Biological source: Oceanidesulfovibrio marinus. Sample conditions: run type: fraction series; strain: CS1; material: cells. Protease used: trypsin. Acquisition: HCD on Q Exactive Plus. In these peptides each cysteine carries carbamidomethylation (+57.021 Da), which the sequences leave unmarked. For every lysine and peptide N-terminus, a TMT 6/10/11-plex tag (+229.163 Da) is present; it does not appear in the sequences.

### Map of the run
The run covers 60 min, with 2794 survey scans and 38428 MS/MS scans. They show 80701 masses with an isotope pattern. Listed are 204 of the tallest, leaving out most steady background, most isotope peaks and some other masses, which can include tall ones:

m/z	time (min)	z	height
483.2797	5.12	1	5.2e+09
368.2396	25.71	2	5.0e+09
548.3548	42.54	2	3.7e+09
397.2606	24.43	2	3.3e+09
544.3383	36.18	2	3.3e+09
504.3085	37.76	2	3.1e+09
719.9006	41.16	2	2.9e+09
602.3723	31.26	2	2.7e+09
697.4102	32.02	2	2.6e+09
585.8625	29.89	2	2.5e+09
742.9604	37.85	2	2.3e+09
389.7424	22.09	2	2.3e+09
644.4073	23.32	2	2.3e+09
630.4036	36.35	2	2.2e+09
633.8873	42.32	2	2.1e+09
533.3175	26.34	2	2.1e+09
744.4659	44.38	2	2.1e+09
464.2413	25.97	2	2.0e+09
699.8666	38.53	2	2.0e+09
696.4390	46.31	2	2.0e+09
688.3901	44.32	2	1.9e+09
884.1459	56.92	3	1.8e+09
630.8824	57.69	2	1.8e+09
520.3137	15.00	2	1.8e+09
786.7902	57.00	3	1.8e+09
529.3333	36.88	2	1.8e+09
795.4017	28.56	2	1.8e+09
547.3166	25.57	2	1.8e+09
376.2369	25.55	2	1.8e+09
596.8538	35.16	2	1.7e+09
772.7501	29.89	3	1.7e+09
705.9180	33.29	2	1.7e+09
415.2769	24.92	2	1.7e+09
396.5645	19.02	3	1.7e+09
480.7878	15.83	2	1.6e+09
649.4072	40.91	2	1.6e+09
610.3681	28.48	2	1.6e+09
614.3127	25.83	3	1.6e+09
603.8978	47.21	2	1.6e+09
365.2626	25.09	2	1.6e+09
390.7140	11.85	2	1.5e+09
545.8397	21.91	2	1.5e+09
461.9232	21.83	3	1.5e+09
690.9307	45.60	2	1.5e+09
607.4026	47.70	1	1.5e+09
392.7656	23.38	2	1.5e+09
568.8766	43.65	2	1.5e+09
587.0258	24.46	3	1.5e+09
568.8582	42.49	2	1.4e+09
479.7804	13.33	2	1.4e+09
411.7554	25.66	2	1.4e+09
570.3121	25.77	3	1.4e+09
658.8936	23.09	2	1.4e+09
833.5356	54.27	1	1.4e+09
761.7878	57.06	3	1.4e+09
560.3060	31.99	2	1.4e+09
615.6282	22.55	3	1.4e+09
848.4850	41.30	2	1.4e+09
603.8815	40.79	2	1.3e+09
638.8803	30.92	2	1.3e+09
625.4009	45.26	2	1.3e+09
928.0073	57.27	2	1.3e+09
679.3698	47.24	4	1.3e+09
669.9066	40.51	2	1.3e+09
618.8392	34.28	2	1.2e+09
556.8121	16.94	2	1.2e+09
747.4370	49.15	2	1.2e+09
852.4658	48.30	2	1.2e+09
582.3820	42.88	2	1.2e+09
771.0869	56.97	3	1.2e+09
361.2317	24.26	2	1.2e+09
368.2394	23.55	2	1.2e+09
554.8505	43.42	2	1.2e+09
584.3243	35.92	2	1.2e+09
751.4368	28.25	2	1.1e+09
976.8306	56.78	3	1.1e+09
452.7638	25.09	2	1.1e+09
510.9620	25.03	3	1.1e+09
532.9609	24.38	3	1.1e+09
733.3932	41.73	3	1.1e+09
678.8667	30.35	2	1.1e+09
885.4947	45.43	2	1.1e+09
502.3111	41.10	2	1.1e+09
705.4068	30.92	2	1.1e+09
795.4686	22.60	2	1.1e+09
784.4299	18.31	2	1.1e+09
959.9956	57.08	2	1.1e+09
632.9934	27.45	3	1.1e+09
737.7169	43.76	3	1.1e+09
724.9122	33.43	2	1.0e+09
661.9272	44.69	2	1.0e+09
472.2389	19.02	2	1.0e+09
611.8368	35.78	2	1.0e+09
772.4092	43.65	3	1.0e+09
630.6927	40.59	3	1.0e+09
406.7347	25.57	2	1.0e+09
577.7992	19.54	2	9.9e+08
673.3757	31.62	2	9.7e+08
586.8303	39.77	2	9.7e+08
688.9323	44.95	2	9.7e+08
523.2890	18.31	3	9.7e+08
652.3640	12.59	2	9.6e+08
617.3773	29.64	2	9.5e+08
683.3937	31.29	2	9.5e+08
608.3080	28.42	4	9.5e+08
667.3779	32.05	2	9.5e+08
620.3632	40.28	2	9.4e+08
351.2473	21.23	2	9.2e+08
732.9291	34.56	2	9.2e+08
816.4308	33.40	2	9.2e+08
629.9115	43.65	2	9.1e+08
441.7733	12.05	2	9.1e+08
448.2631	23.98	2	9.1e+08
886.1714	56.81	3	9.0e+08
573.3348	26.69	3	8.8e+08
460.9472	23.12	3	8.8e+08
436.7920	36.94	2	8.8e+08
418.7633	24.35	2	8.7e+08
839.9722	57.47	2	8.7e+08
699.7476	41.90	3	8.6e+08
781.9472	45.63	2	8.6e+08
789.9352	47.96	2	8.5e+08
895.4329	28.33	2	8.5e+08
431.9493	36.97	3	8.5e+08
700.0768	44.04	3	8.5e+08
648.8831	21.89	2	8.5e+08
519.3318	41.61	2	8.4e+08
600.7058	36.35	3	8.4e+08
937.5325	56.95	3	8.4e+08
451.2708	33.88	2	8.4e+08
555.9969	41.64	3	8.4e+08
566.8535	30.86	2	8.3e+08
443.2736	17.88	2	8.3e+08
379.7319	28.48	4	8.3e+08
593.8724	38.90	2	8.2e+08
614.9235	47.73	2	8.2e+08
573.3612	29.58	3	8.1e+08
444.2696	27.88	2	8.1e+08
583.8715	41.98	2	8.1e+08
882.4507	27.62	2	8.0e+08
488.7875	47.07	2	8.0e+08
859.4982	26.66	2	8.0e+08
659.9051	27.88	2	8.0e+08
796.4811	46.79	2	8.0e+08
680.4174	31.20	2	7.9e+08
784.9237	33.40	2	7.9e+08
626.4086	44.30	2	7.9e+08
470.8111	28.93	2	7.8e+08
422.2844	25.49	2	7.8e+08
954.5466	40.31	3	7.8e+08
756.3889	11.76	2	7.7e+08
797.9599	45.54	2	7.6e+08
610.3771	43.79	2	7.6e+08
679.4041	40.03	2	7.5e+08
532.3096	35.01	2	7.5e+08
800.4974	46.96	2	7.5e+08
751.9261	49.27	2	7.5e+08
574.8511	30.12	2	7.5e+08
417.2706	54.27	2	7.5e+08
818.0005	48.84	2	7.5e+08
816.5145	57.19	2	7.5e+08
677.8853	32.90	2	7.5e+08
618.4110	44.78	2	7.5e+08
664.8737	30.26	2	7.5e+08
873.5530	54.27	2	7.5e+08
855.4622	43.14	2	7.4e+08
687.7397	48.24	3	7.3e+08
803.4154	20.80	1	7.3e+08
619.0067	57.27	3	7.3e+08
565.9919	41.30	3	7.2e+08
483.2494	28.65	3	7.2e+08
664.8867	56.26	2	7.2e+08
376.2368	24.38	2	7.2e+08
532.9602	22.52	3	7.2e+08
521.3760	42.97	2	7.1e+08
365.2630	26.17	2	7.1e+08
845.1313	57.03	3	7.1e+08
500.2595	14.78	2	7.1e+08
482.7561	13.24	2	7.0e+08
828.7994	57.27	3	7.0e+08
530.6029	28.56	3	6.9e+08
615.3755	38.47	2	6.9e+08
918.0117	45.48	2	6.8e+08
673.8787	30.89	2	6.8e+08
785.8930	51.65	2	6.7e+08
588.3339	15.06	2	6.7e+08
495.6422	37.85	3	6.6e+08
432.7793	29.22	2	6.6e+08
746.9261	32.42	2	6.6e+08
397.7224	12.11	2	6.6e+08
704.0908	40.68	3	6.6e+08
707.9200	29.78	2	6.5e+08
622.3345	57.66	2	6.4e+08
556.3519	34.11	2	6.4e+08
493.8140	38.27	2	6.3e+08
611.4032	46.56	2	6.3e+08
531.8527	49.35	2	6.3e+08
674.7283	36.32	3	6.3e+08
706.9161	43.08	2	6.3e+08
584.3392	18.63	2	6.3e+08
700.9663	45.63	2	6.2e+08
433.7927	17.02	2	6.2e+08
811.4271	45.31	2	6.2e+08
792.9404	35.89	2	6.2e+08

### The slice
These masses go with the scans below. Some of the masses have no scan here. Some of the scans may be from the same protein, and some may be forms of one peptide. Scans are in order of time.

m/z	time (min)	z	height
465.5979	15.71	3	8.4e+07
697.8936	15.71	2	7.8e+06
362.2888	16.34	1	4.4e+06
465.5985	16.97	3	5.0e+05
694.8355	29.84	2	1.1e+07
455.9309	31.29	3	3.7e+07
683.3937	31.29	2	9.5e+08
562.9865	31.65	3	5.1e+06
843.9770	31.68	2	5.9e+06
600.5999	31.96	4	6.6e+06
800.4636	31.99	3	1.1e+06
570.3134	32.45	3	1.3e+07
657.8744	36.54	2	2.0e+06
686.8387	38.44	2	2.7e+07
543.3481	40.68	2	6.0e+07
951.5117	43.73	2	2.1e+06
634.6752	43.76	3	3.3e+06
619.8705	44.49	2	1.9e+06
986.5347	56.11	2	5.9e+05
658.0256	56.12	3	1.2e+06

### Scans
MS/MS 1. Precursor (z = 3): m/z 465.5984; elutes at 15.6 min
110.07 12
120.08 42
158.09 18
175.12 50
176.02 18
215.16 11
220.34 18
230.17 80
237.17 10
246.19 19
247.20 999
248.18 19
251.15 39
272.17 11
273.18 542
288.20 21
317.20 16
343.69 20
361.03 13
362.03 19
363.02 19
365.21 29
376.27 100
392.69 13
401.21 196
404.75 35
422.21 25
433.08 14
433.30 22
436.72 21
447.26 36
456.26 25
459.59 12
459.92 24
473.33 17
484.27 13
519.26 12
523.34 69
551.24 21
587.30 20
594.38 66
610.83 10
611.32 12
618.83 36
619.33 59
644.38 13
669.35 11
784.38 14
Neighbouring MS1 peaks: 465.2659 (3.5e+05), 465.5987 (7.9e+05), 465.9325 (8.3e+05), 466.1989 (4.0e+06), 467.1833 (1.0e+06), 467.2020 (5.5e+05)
Peptide: RDANDAFK
Confidence in the match: 99%
Protein: Ribosome-recycling factor (frr, A0A6P1ZM55)
Peaks accounted for: {"120.08": "imm F", "230.17": "tag ion", "251.15": "b2^2", "343.69": "b4^2", "376.27": "y1", "392.69": "b5-17^2", "401.21": "b5^2", "436.72": "b6^2", "459.59": "p-18^3", "459.92": "p-17^3", "484.27": "b2-17", "523.34": "y2", "594.38": "y3", "669.35": "b4-17", "784.38": "b5-17"}

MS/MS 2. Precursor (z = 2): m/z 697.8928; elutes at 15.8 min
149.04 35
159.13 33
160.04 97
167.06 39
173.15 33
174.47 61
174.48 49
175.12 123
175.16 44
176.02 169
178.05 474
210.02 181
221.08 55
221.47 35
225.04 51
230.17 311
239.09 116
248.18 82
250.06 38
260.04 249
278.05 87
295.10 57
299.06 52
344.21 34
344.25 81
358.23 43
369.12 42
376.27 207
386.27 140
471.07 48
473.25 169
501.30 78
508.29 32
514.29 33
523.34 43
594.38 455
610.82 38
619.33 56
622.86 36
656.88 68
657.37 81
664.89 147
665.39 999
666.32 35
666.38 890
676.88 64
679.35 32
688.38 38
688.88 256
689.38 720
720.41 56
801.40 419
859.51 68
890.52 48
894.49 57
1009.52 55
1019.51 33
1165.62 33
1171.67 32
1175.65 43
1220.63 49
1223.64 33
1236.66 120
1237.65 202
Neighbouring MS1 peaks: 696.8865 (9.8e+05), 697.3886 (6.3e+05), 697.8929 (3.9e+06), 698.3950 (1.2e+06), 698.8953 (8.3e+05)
Same neutral mass as scan 1, at another charge and at about the same time. The peaks in common include scan 1's y1, y2 and y3.
Peptide: RDANDAFK
Confidence in the match: 99%
Protein: Ribosome-recycling factor (frr, A0A6P1ZM55)
Peaks accounted for: {"230.17": "tag ion", "376.27": "y1", "386.27": "b1", "501.30": "b2", "523.34": "y2", "594.38": "y3", "688.88": "p-18^2", "689.38": "p-17^2", "801.40": "b5", "894.49": "y6", "1009.52": "y7", "1019.51": "b7"}

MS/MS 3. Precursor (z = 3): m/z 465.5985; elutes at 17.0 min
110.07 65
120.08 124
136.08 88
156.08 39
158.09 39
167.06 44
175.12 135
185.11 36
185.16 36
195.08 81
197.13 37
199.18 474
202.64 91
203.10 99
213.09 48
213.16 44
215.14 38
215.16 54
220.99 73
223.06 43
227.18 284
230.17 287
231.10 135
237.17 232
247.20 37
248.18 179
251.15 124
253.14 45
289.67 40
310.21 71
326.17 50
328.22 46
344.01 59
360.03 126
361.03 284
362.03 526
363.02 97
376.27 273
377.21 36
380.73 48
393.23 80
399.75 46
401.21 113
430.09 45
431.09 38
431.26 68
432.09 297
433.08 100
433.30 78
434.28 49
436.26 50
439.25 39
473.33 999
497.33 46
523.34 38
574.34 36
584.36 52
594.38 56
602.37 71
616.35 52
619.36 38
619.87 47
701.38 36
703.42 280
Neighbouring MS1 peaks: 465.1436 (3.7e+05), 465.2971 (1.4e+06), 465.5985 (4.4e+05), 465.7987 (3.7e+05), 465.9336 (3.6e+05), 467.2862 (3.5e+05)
The same precursor as scan 1. Recurring here: scan 1's b2^2, b5^2, y1, y2 and y3.
Peptide: RDANDAFK
Confidence in the match: 90%
Protein: Ribosome-recycling factor (frr, A0A6P1ZM55)
Peaks accounted for: {"120.08": "imm F", "230.17": "tag ion", "251.15": "b2^2", "376.27": "y1", "401.21": "b5^2", "523.34": "y2", "594.38": "y3"}

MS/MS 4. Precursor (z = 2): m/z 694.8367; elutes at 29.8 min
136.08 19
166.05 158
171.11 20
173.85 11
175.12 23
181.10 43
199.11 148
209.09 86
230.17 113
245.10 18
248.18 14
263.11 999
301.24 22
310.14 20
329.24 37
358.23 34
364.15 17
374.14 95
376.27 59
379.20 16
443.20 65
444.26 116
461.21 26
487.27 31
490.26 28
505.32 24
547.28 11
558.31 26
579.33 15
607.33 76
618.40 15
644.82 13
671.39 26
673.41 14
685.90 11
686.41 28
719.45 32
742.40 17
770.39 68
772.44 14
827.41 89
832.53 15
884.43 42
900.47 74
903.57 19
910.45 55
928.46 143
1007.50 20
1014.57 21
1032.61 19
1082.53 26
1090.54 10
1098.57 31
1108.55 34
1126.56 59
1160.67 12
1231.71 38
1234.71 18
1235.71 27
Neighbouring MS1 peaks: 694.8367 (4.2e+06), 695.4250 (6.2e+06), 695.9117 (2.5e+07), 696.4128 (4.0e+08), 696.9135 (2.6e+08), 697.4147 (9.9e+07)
Peptide: VDYYGTPTPM[+15.9949]
Confidence in the match: 99%
Protein: Ribosome-recycling factor (frr, A0A6P1ZM55)
Peaks accounted for: {"136.08": "imm Y", "166.05": "y1", "199.11": "y2-64", "230.17": "tag ion", "245.10": "y2-18", "263.11": "y2", "301.24": "a1", "329.24": "b1", "364.15": "y3", "443.20": "y4-18", "444.26": "b2", "461.21": "y4", "579.33": "a3", "607.33": "b3", "742.40": "a4", "770.39": "b4", "827.41": "b5", "900.47": "a6", "910.45": "b6-18", "928.46": "b6", "1007.50": "b7-18", "1098.57": "a8", "1108.55": "b8-18", "1126.56": "b8"}

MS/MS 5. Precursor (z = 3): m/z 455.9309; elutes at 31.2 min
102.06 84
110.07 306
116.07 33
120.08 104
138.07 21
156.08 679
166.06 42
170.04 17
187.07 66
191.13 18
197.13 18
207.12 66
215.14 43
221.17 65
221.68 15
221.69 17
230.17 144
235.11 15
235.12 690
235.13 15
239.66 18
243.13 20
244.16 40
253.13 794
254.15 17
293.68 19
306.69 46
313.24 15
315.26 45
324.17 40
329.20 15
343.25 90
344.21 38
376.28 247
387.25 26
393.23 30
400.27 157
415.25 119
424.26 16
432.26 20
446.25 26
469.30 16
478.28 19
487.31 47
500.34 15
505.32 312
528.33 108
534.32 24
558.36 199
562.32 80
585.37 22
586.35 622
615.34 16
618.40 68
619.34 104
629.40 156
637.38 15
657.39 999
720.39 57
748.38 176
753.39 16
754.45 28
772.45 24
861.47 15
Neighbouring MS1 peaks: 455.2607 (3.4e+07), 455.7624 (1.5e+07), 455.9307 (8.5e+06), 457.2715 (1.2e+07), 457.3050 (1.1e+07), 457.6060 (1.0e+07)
Peptide: NAFGEIEK
Confidence in the match: 99%
Protein: Ribosome-recycling factor (frr, A0A6P1ZM55)
Peaks accounted for: {"102.06": "imm E", "120.08": "imm F", "230.17": "tag ion", "244.16": "y2-18^2", "344.21": "b1", "376.28": "y1", "387.25": "a2", "415.25": "b2", "487.31": "y2-18", "505.32": "y2", "534.32": "a3", "562.32": "b3", "618.40": "y3", "619.34": "b4", "720.39": "a5", "748.38": "b5", "861.47": "b6"}

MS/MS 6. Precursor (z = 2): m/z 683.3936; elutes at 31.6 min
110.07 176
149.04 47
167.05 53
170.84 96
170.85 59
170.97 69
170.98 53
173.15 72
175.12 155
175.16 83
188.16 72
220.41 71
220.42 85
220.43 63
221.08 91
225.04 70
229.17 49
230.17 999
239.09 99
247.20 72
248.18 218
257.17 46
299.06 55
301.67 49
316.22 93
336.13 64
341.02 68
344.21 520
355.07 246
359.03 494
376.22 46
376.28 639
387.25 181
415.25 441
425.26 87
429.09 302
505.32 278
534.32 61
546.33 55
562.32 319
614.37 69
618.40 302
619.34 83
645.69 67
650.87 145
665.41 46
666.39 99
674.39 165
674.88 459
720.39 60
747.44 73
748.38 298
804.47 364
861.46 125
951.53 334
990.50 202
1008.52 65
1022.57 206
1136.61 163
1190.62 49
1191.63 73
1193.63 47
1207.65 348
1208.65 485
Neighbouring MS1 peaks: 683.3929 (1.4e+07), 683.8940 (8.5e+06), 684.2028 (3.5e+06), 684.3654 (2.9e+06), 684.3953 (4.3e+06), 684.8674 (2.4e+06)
The same neutral mass as scan 5, at another charge and at about the same time. The peaks in common include that scan's b2, b3, b4, b5, b6, y1, y2 and y3.
Peptide: NAFGEIEK
Confidence in the match: 99%
Protein: Ribosome-recycling factor (frr, A0A6P1ZM55)
Peaks accounted for: {"230.17": "tag ion", "316.22": "a1", "344.21": "b1", "376.28": "y1", "387.25": "a2", "415.25": "b2", "505.32": "y2", "534.32": "a3", "562.32": "b3", "618.40": "y3", "619.34": "b4", "674.39": "p-18^2", "674.88": "p-17^2", "720.39": "a5", "747.44": "y4", "748.38": "b5", "804.47": "y5", "861.46": "b6", "951.53": "y6", "990.50": "b7", "1022.57": "y7"}

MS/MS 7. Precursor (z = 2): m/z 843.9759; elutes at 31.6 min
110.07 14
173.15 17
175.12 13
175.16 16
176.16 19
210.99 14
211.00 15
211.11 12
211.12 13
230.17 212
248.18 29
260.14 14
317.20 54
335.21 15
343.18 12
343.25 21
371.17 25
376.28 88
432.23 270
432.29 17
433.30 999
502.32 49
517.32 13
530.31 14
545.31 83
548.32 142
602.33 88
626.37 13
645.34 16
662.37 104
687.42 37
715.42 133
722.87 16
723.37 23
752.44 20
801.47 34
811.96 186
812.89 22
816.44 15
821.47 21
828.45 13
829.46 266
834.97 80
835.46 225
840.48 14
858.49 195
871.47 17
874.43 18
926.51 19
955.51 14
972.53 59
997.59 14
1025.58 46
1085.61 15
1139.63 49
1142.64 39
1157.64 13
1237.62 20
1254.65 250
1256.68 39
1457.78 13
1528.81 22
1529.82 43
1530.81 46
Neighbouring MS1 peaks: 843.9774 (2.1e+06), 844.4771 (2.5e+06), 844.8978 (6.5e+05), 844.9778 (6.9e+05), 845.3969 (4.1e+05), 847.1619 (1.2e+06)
Peptide: SDLGLNPVNDGK
Confidence in the match: 99%
Protein: Ribosome-recycling factor (frr, A0A6P1ZM55)
Peaks accounted for: {"230.17": "tag ion", "317.20": "b1", "376.28": "y1", "432.23": "b2", "433.30": "y2", "517.32": "a3", "530.31": "y3-18", "545.31": "b3", "548.32": "y3", "602.33": "b4", "645.34": "y4-17", "662.37": "y4", "687.42": "a5", "715.42": "b5", "801.47": "a6", "829.46": "b6", "834.97": "p-18^2", "835.46": "p-17^2", "840.48": "y6-18", "858.49": "y6", "926.51": "b7", "955.51": "y7-17", "972.53": "y7", "997.59": "a8", "1025.58": "b8", "1085.61": "y8", "1139.63": "b9", "1142.64": "y9", "1237.62": "b10-17", "1254.65": "b10"}

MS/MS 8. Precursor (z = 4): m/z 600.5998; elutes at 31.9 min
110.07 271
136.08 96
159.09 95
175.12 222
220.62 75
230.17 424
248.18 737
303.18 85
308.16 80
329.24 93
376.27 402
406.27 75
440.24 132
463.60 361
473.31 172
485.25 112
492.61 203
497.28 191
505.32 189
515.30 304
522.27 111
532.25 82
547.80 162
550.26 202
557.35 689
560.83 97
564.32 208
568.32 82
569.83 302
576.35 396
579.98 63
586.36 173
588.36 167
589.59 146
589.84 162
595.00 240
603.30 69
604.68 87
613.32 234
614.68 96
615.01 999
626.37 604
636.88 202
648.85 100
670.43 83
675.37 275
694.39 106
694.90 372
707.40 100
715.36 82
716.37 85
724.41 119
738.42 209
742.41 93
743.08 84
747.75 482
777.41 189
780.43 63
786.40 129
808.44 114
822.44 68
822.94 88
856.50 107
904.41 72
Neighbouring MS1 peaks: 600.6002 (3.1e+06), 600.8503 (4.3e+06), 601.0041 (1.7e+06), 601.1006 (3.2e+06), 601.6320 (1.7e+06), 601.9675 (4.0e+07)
Peptide: VLDLADRDTPEKPDK
Confidence in the match: 99%
Protein: DNA helicase UvrD (E8L03_15535, A0ABX6NKU3)
Peaks accounted for: {"230.17": "tag ion", "329.24": "b1", "376.27": "y1", "473.31": "y4^2", "515.30": "y9^3", "557.35": "b3", "564.32": "b8^2", "588.36": "y3", "604.68": "b12^3", "615.01": "y12^3", "636.88": "y7^2", "670.43": "b4", "675.37": "b14^3", "694.39": "y8^2", "856.50": "b6"}

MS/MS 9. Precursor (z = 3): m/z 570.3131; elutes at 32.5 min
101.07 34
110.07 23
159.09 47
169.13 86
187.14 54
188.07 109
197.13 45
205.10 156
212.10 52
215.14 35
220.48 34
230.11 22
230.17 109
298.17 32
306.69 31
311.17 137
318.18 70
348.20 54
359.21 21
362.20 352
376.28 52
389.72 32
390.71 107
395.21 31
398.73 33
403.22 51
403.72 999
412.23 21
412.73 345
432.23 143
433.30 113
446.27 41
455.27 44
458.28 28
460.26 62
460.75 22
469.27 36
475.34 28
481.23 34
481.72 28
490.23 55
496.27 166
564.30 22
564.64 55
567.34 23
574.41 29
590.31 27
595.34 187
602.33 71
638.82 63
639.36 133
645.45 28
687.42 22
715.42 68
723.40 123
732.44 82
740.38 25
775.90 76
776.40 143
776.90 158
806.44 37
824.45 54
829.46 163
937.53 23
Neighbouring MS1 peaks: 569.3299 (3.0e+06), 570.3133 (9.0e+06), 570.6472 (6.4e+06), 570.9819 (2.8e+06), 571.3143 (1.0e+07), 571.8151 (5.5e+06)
Peptide: SDLGLNPVNDGK with a sodium ion in place of a proton (+21.982 Da) (unlocalised)
Confidence in the match: 40%
Protein: Ribosome-recycling factor (frr, A0A6P1ZM55), if the peptide is right
Peaks accounted for: {"230.17": "tag ion", "376.28": "y1", "432.23": "b2", "433.30": "y2", "564.30": "p-18^3", "564.64": "p-17^3", "602.33": "b4", "687.42": "a5", "715.42": "b5", "829.46": "b6"}

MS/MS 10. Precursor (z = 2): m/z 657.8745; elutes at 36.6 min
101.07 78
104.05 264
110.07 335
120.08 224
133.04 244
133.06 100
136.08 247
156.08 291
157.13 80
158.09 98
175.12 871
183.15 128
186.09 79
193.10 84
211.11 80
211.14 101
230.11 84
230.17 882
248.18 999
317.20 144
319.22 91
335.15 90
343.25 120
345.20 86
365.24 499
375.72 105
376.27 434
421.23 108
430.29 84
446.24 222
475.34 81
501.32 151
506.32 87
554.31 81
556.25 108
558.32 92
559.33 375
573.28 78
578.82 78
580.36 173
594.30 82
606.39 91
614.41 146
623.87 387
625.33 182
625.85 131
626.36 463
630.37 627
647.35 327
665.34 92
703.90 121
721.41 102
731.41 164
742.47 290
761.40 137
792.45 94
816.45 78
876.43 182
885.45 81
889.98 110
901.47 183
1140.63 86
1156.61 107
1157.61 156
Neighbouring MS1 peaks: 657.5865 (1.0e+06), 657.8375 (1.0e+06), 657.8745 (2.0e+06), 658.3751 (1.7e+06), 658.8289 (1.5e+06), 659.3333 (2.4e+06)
Peptide: SIAIQPWDR
Confidence in the match: 99%
Protein: Ribosome-recycling factor (frr, A0A6P1ZM55)
Peaks accounted for: {"101.07": "imm Q", "158.09": "y1-17", "175.12": "y1", "230.17": "tag ion", "317.20": "b1", "430.29": "b2", "501.32": "b3", "556.25": "y4-17", "573.28": "y4", "614.41": "b4", "742.47": "b5", "885.45": "y7", "1140.63": "b8"}

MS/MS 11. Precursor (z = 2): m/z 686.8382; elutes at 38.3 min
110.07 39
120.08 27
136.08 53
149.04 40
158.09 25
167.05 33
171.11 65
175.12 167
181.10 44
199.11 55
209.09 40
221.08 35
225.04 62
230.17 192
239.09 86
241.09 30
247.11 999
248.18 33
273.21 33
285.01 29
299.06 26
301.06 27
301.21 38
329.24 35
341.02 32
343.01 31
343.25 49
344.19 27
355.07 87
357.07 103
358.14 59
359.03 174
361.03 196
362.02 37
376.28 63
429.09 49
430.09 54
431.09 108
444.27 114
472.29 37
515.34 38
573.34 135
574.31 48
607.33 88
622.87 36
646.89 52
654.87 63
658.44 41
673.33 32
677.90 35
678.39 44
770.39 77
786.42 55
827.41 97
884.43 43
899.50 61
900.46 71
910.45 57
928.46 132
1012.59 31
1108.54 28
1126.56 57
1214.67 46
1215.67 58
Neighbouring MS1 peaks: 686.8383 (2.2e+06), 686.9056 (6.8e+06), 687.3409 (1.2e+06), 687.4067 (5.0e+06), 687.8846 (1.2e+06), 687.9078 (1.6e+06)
Compared with scan 4, this peptide measures about 16.00 Da lighter. Shared peaks include scan 4's b1, b2, b3, b4, b5, b6 and b8. Shifted by that mass: scan 4's y2 to 247.11.
Peptide: VDYYGTPTPM
Confidence in the match: 99%
Protein: Ribosome-recycling factor (frr, A0A6P1ZM55)
Peaks accounted for: {"136.08": "imm Y", "230.17": "tag ion", "247.11": "y2", "329.24": "b1", "444.27": "b2", "607.33": "b3", "770.39": "b4", "827.41": "b5", "900.46": "a6", "910.45": "b6-18", "928.46": "b6", "1108.54": "b8-18", "1126.56": "b8"}

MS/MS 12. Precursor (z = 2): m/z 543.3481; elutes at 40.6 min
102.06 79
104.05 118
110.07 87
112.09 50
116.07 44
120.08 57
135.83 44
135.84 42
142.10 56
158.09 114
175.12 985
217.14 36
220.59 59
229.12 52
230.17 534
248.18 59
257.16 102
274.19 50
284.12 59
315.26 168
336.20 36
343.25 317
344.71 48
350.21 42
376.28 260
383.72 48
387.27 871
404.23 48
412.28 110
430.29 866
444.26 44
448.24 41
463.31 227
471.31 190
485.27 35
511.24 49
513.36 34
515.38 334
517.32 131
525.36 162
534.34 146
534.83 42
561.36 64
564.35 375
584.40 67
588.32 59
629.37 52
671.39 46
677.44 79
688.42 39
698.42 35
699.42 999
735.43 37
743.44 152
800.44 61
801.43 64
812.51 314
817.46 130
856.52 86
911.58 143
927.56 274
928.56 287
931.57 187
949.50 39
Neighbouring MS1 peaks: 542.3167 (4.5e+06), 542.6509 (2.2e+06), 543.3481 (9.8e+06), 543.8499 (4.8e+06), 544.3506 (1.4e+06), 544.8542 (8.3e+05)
Peptide: LQIDLVR
Confidence in the match: 99%
Protein: DNA helicase UvrD (E8L03_15535, A0ABX6NKU3)
Peaks accounted for: {"112.09": "imm R-17", "158.09": "y1-17", "175.12": "y1", "229.12": "internal-ID", "230.17": "tag ion", "257.16": "y2-17", "274.19": "y2", "315.26": "a1", "343.25": "b1", "387.27": "y3", "471.31": "b2", "485.27": "y4-17", "534.34": "p-18^2", "534.83": "p-17^2", "584.40": "b3", "699.42": "b4", "743.44": "y6", "812.51": "b5", "911.58": "b6"}

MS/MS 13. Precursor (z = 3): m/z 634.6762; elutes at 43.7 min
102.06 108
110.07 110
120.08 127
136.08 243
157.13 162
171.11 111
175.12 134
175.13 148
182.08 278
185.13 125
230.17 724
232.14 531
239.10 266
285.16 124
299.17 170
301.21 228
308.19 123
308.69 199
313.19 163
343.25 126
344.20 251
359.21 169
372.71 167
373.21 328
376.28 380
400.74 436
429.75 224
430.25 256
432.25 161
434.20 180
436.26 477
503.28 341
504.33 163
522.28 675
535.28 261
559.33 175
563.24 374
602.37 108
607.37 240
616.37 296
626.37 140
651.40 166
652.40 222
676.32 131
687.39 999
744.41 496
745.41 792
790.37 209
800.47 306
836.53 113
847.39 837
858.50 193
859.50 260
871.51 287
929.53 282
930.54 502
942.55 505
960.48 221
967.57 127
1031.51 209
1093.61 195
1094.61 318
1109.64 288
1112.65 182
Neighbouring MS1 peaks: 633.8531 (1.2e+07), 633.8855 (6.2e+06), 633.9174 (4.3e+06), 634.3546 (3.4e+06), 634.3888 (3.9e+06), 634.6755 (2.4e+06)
Peptide: LSEQLAAIGNIESDGR
Confidence in the match: 99%
Protein: DNA helicase UvrD (E8L03_15535, A0ABX6NKU3)
Peaks accounted for: {"102.06": "imm E", "175.12": "y1", "230.17": "tag ion", "232.14": "y2", "285.16": "internal-IGN", "313.19": "internal-QLA", "343.25": "b1", "434.20": "y4", "559.33": "b3", "563.24": "y5", "676.32": "y6", "687.39": "b4", "790.37": "y7", "800.47": "b5", "847.39": "y8", "871.51": "b6", "942.55": "b7", "960.48": "y9", "1031.51": "y10", "1112.65": "b9"}

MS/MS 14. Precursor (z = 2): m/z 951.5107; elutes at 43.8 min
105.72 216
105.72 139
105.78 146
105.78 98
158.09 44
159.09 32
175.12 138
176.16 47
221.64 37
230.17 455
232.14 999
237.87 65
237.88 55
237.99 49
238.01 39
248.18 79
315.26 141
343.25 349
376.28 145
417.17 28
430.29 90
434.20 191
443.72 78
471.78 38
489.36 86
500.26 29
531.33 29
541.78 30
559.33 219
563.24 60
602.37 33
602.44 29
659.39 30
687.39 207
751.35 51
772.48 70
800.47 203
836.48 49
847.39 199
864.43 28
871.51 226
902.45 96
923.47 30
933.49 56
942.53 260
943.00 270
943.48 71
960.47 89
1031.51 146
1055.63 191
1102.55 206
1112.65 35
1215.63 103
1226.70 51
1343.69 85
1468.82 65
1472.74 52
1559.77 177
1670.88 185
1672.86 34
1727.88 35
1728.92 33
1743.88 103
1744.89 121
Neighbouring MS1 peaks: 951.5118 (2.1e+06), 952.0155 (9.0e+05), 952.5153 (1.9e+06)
Same neutral mass as scan 13, at another charge and at about the same time. Shared peaks include scan 13's b9, y1, y2, y4, y5, y8, y9 and y10.
Peptide: LSEQLAAIGNIESDGR
Confidence in the match: 99%
Protein: DNA helicase UvrD (E8L03_15535, A0ABX6NKU3)
Peaks accounted for: {"158.09": "y1-17", "175.12": "y1", "230.17": "tag ion", "232.14": "y2", "315.26": "a1", "343.25": "b1", "417.17": "y4-17", "430.29": "b2", "434.20": "y4", "531.33": "a3", "559.33": "b3", "563.24": "y5", "659.39": "a4", "687.39": "b4", "772.48": "a5", "800.47": "b5", "847.39": "y8", "871.51": "b6", "943.00": "p-17^2", "960.47": "y9", "1031.51": "y10", "1055.63": "b8", "1102.55": "y11", "1112.65": "b9", "1215.63": "y12", "1226.70": "b10", "1343.69": "y13", "1468.82": "b12", "1472.74": "y14", "1559.77": "y15", "1670.88": "b14"}

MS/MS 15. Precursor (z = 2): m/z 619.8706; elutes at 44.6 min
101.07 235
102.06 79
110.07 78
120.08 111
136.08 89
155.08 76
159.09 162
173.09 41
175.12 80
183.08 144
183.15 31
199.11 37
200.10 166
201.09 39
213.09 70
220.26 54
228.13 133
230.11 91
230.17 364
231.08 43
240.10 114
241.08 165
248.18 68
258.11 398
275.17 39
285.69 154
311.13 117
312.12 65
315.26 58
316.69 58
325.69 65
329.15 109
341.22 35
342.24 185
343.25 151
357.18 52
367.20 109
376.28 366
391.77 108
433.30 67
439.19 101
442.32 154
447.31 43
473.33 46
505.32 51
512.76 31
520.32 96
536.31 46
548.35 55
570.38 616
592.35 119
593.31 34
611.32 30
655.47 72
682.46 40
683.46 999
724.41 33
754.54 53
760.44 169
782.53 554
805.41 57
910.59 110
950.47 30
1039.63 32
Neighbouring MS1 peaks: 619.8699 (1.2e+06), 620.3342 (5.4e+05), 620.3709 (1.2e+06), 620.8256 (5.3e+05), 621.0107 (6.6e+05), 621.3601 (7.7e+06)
Peptide: unassigned

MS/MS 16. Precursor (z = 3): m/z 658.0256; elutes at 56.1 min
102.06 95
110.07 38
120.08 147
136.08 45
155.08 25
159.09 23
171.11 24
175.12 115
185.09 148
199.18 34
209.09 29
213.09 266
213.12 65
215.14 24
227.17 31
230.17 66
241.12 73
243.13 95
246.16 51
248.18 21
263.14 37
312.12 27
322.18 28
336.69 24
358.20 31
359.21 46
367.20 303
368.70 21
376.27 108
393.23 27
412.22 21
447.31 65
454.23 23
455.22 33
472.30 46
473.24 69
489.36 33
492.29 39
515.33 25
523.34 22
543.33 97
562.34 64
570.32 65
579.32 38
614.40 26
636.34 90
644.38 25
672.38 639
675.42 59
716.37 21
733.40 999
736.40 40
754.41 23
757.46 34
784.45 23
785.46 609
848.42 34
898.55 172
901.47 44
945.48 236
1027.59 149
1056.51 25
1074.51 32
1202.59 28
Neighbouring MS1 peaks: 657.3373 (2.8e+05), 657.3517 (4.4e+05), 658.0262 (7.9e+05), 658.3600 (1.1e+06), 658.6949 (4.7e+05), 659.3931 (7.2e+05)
Peptide: ELAELLEPDPGSGLFR
Confidence in the match: 99%
Protein: DNA helicase UvrD (E8L03_15535, A0ABX6NKU3)
Peaks accounted for: {"102.06": "imm E", "120.08": "imm F", "155.08": "internal-PG", "171.11": "internal-GL", "175.12": "y1", "185.09": "internal-PD-28", "199.18": "internal-LL-28", "213.09": "internal-PD", "215.14": "internal-EL-28", "227.17": "internal-LL", "230.17": "tag ion", "243.13": "internal-EL", "322.18": "y2", "358.20": "y7-18^2", "359.21": "b1", "367.20": "y7^2", "412.22": "internal-PGSGL", "472.30": "b2", "473.24": "y9^2", "492.29": "y4", "515.33": "a3", "543.33": "b3", "579.32": "y5", "636.34": "y6", "644.38": "a4", "672.38": "b4", "716.37": "y7-17", "733.40": "y7", "785.46": "b5", "848.42": "y8", "898.55": "b6", "945.48": "y9", "1027.59": "b7", "1056.51": "y10-18", "1074.51": "y10"}

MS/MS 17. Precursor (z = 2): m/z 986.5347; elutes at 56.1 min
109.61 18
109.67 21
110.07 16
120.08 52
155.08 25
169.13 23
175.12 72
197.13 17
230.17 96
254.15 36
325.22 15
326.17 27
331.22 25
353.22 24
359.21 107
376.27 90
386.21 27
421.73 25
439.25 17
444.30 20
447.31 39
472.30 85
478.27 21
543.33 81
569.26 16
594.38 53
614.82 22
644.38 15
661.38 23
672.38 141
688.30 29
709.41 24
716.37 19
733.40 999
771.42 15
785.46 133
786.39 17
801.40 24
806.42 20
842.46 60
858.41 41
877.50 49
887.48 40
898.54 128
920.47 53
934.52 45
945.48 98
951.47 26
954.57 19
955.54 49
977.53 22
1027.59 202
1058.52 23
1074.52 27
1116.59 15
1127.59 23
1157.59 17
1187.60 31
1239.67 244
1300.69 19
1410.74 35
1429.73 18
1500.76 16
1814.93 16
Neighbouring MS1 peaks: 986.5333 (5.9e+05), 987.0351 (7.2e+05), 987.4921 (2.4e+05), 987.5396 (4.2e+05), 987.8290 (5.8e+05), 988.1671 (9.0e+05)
The same neutral mass as scan 16, in a different charge state and at about the same time. Recurring here: that scan's b4, b5, b6, b7, y1, y7, y9 and y10.
Peptide: ELAELLEPDPGSGLFR
Confidence in the match: 99%
Protein: DNA helicase UvrD (E8L03_15535, A0ABX6NKU3)
Peaks accounted for: {"120.08": "imm F", "155.08": "internal-PG", "175.12": "y1", "230.17": "tag ion", "331.22": "a1", "359.21": "b1", "444.30": "a2", "472.30": "b2", "543.33": "b3", "644.38": "a4", "672.38": "b4", "716.37": "y7-17", "733.40": "y7", "785.46": "b5", "898.54": "b6", "945.48": "y9", "977.53": "p-18^2", "1027.59": "b7", "1074.52": "y10", "1187.60": "y11", "1239.67": "b9", "1300.69": "y12", "1429.73": "y13", "1500.76": "y14"}

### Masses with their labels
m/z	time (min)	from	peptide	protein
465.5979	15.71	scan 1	RDANDAFK	frr
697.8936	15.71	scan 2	RDANDAFK	frr
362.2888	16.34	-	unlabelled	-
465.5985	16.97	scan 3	RDANDAFK	frr
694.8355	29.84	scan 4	VDYYGTPTPM[+15.9949]	frr
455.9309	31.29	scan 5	NAFGEIEK	frr
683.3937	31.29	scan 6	NAFGEIEK	frr
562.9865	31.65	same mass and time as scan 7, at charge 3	SDLGLNPVNDGK	frr
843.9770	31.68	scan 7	SDLGLNPVNDGK	frr
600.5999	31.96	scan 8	VLDLADRDTPEKPDK	DNA helicase UvrD (A0ABX6NKU3)
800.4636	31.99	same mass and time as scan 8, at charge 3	VLDLADRDTPEKPDK	DNA helicase UvrD (A0ABX6NKU3)
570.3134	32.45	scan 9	SDLGLNPVNDGK with a sodium ion in place of a proton (+21.982 Da) (unlocalised) (only a guess)	frr, if the peptide is right
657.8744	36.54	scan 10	SIAIQPWDR	frr
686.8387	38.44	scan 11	VDYYGTPTPM	frr
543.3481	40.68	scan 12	LQIDLVR	DNA helicase UvrD (A0ABX6NKU3)
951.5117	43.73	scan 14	LSEQLAAIGNIESDGR	DNA helicase UvrD (A0ABX6NKU3)
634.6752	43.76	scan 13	LSEQLAAIGNIESDGR	DNA helicase UvrD (A0ABX6NKU3)
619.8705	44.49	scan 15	unlabelled	-
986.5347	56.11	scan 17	ELAELLEPDPGSGLFR	DNA helicase UvrD (A0ABX6NKU3)
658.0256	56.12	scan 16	ELAELLEPDPGSGLFR	DNA helicase UvrD (A0ABX6NKU3)

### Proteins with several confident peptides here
- Scans 1, 2, 3, 4, 5, 6, 7, 10 and 11: 5 peptides of Ribosome-recycling factor (frr, A0A6P1ZM55). These scans cover residues 41-50, 63-79, 84-95 and 132-139 of its 184 residues. Scan 9 may belong here too.
- Scans 8, 12, 13, 14, 16 and 17: 4 peptides of DNA helicase UvrD (E8L03_15535, A0ABX6NKU3). These scans cover residues 52-67, 126-141, 315-329 and 675-681 of its 1097 residues.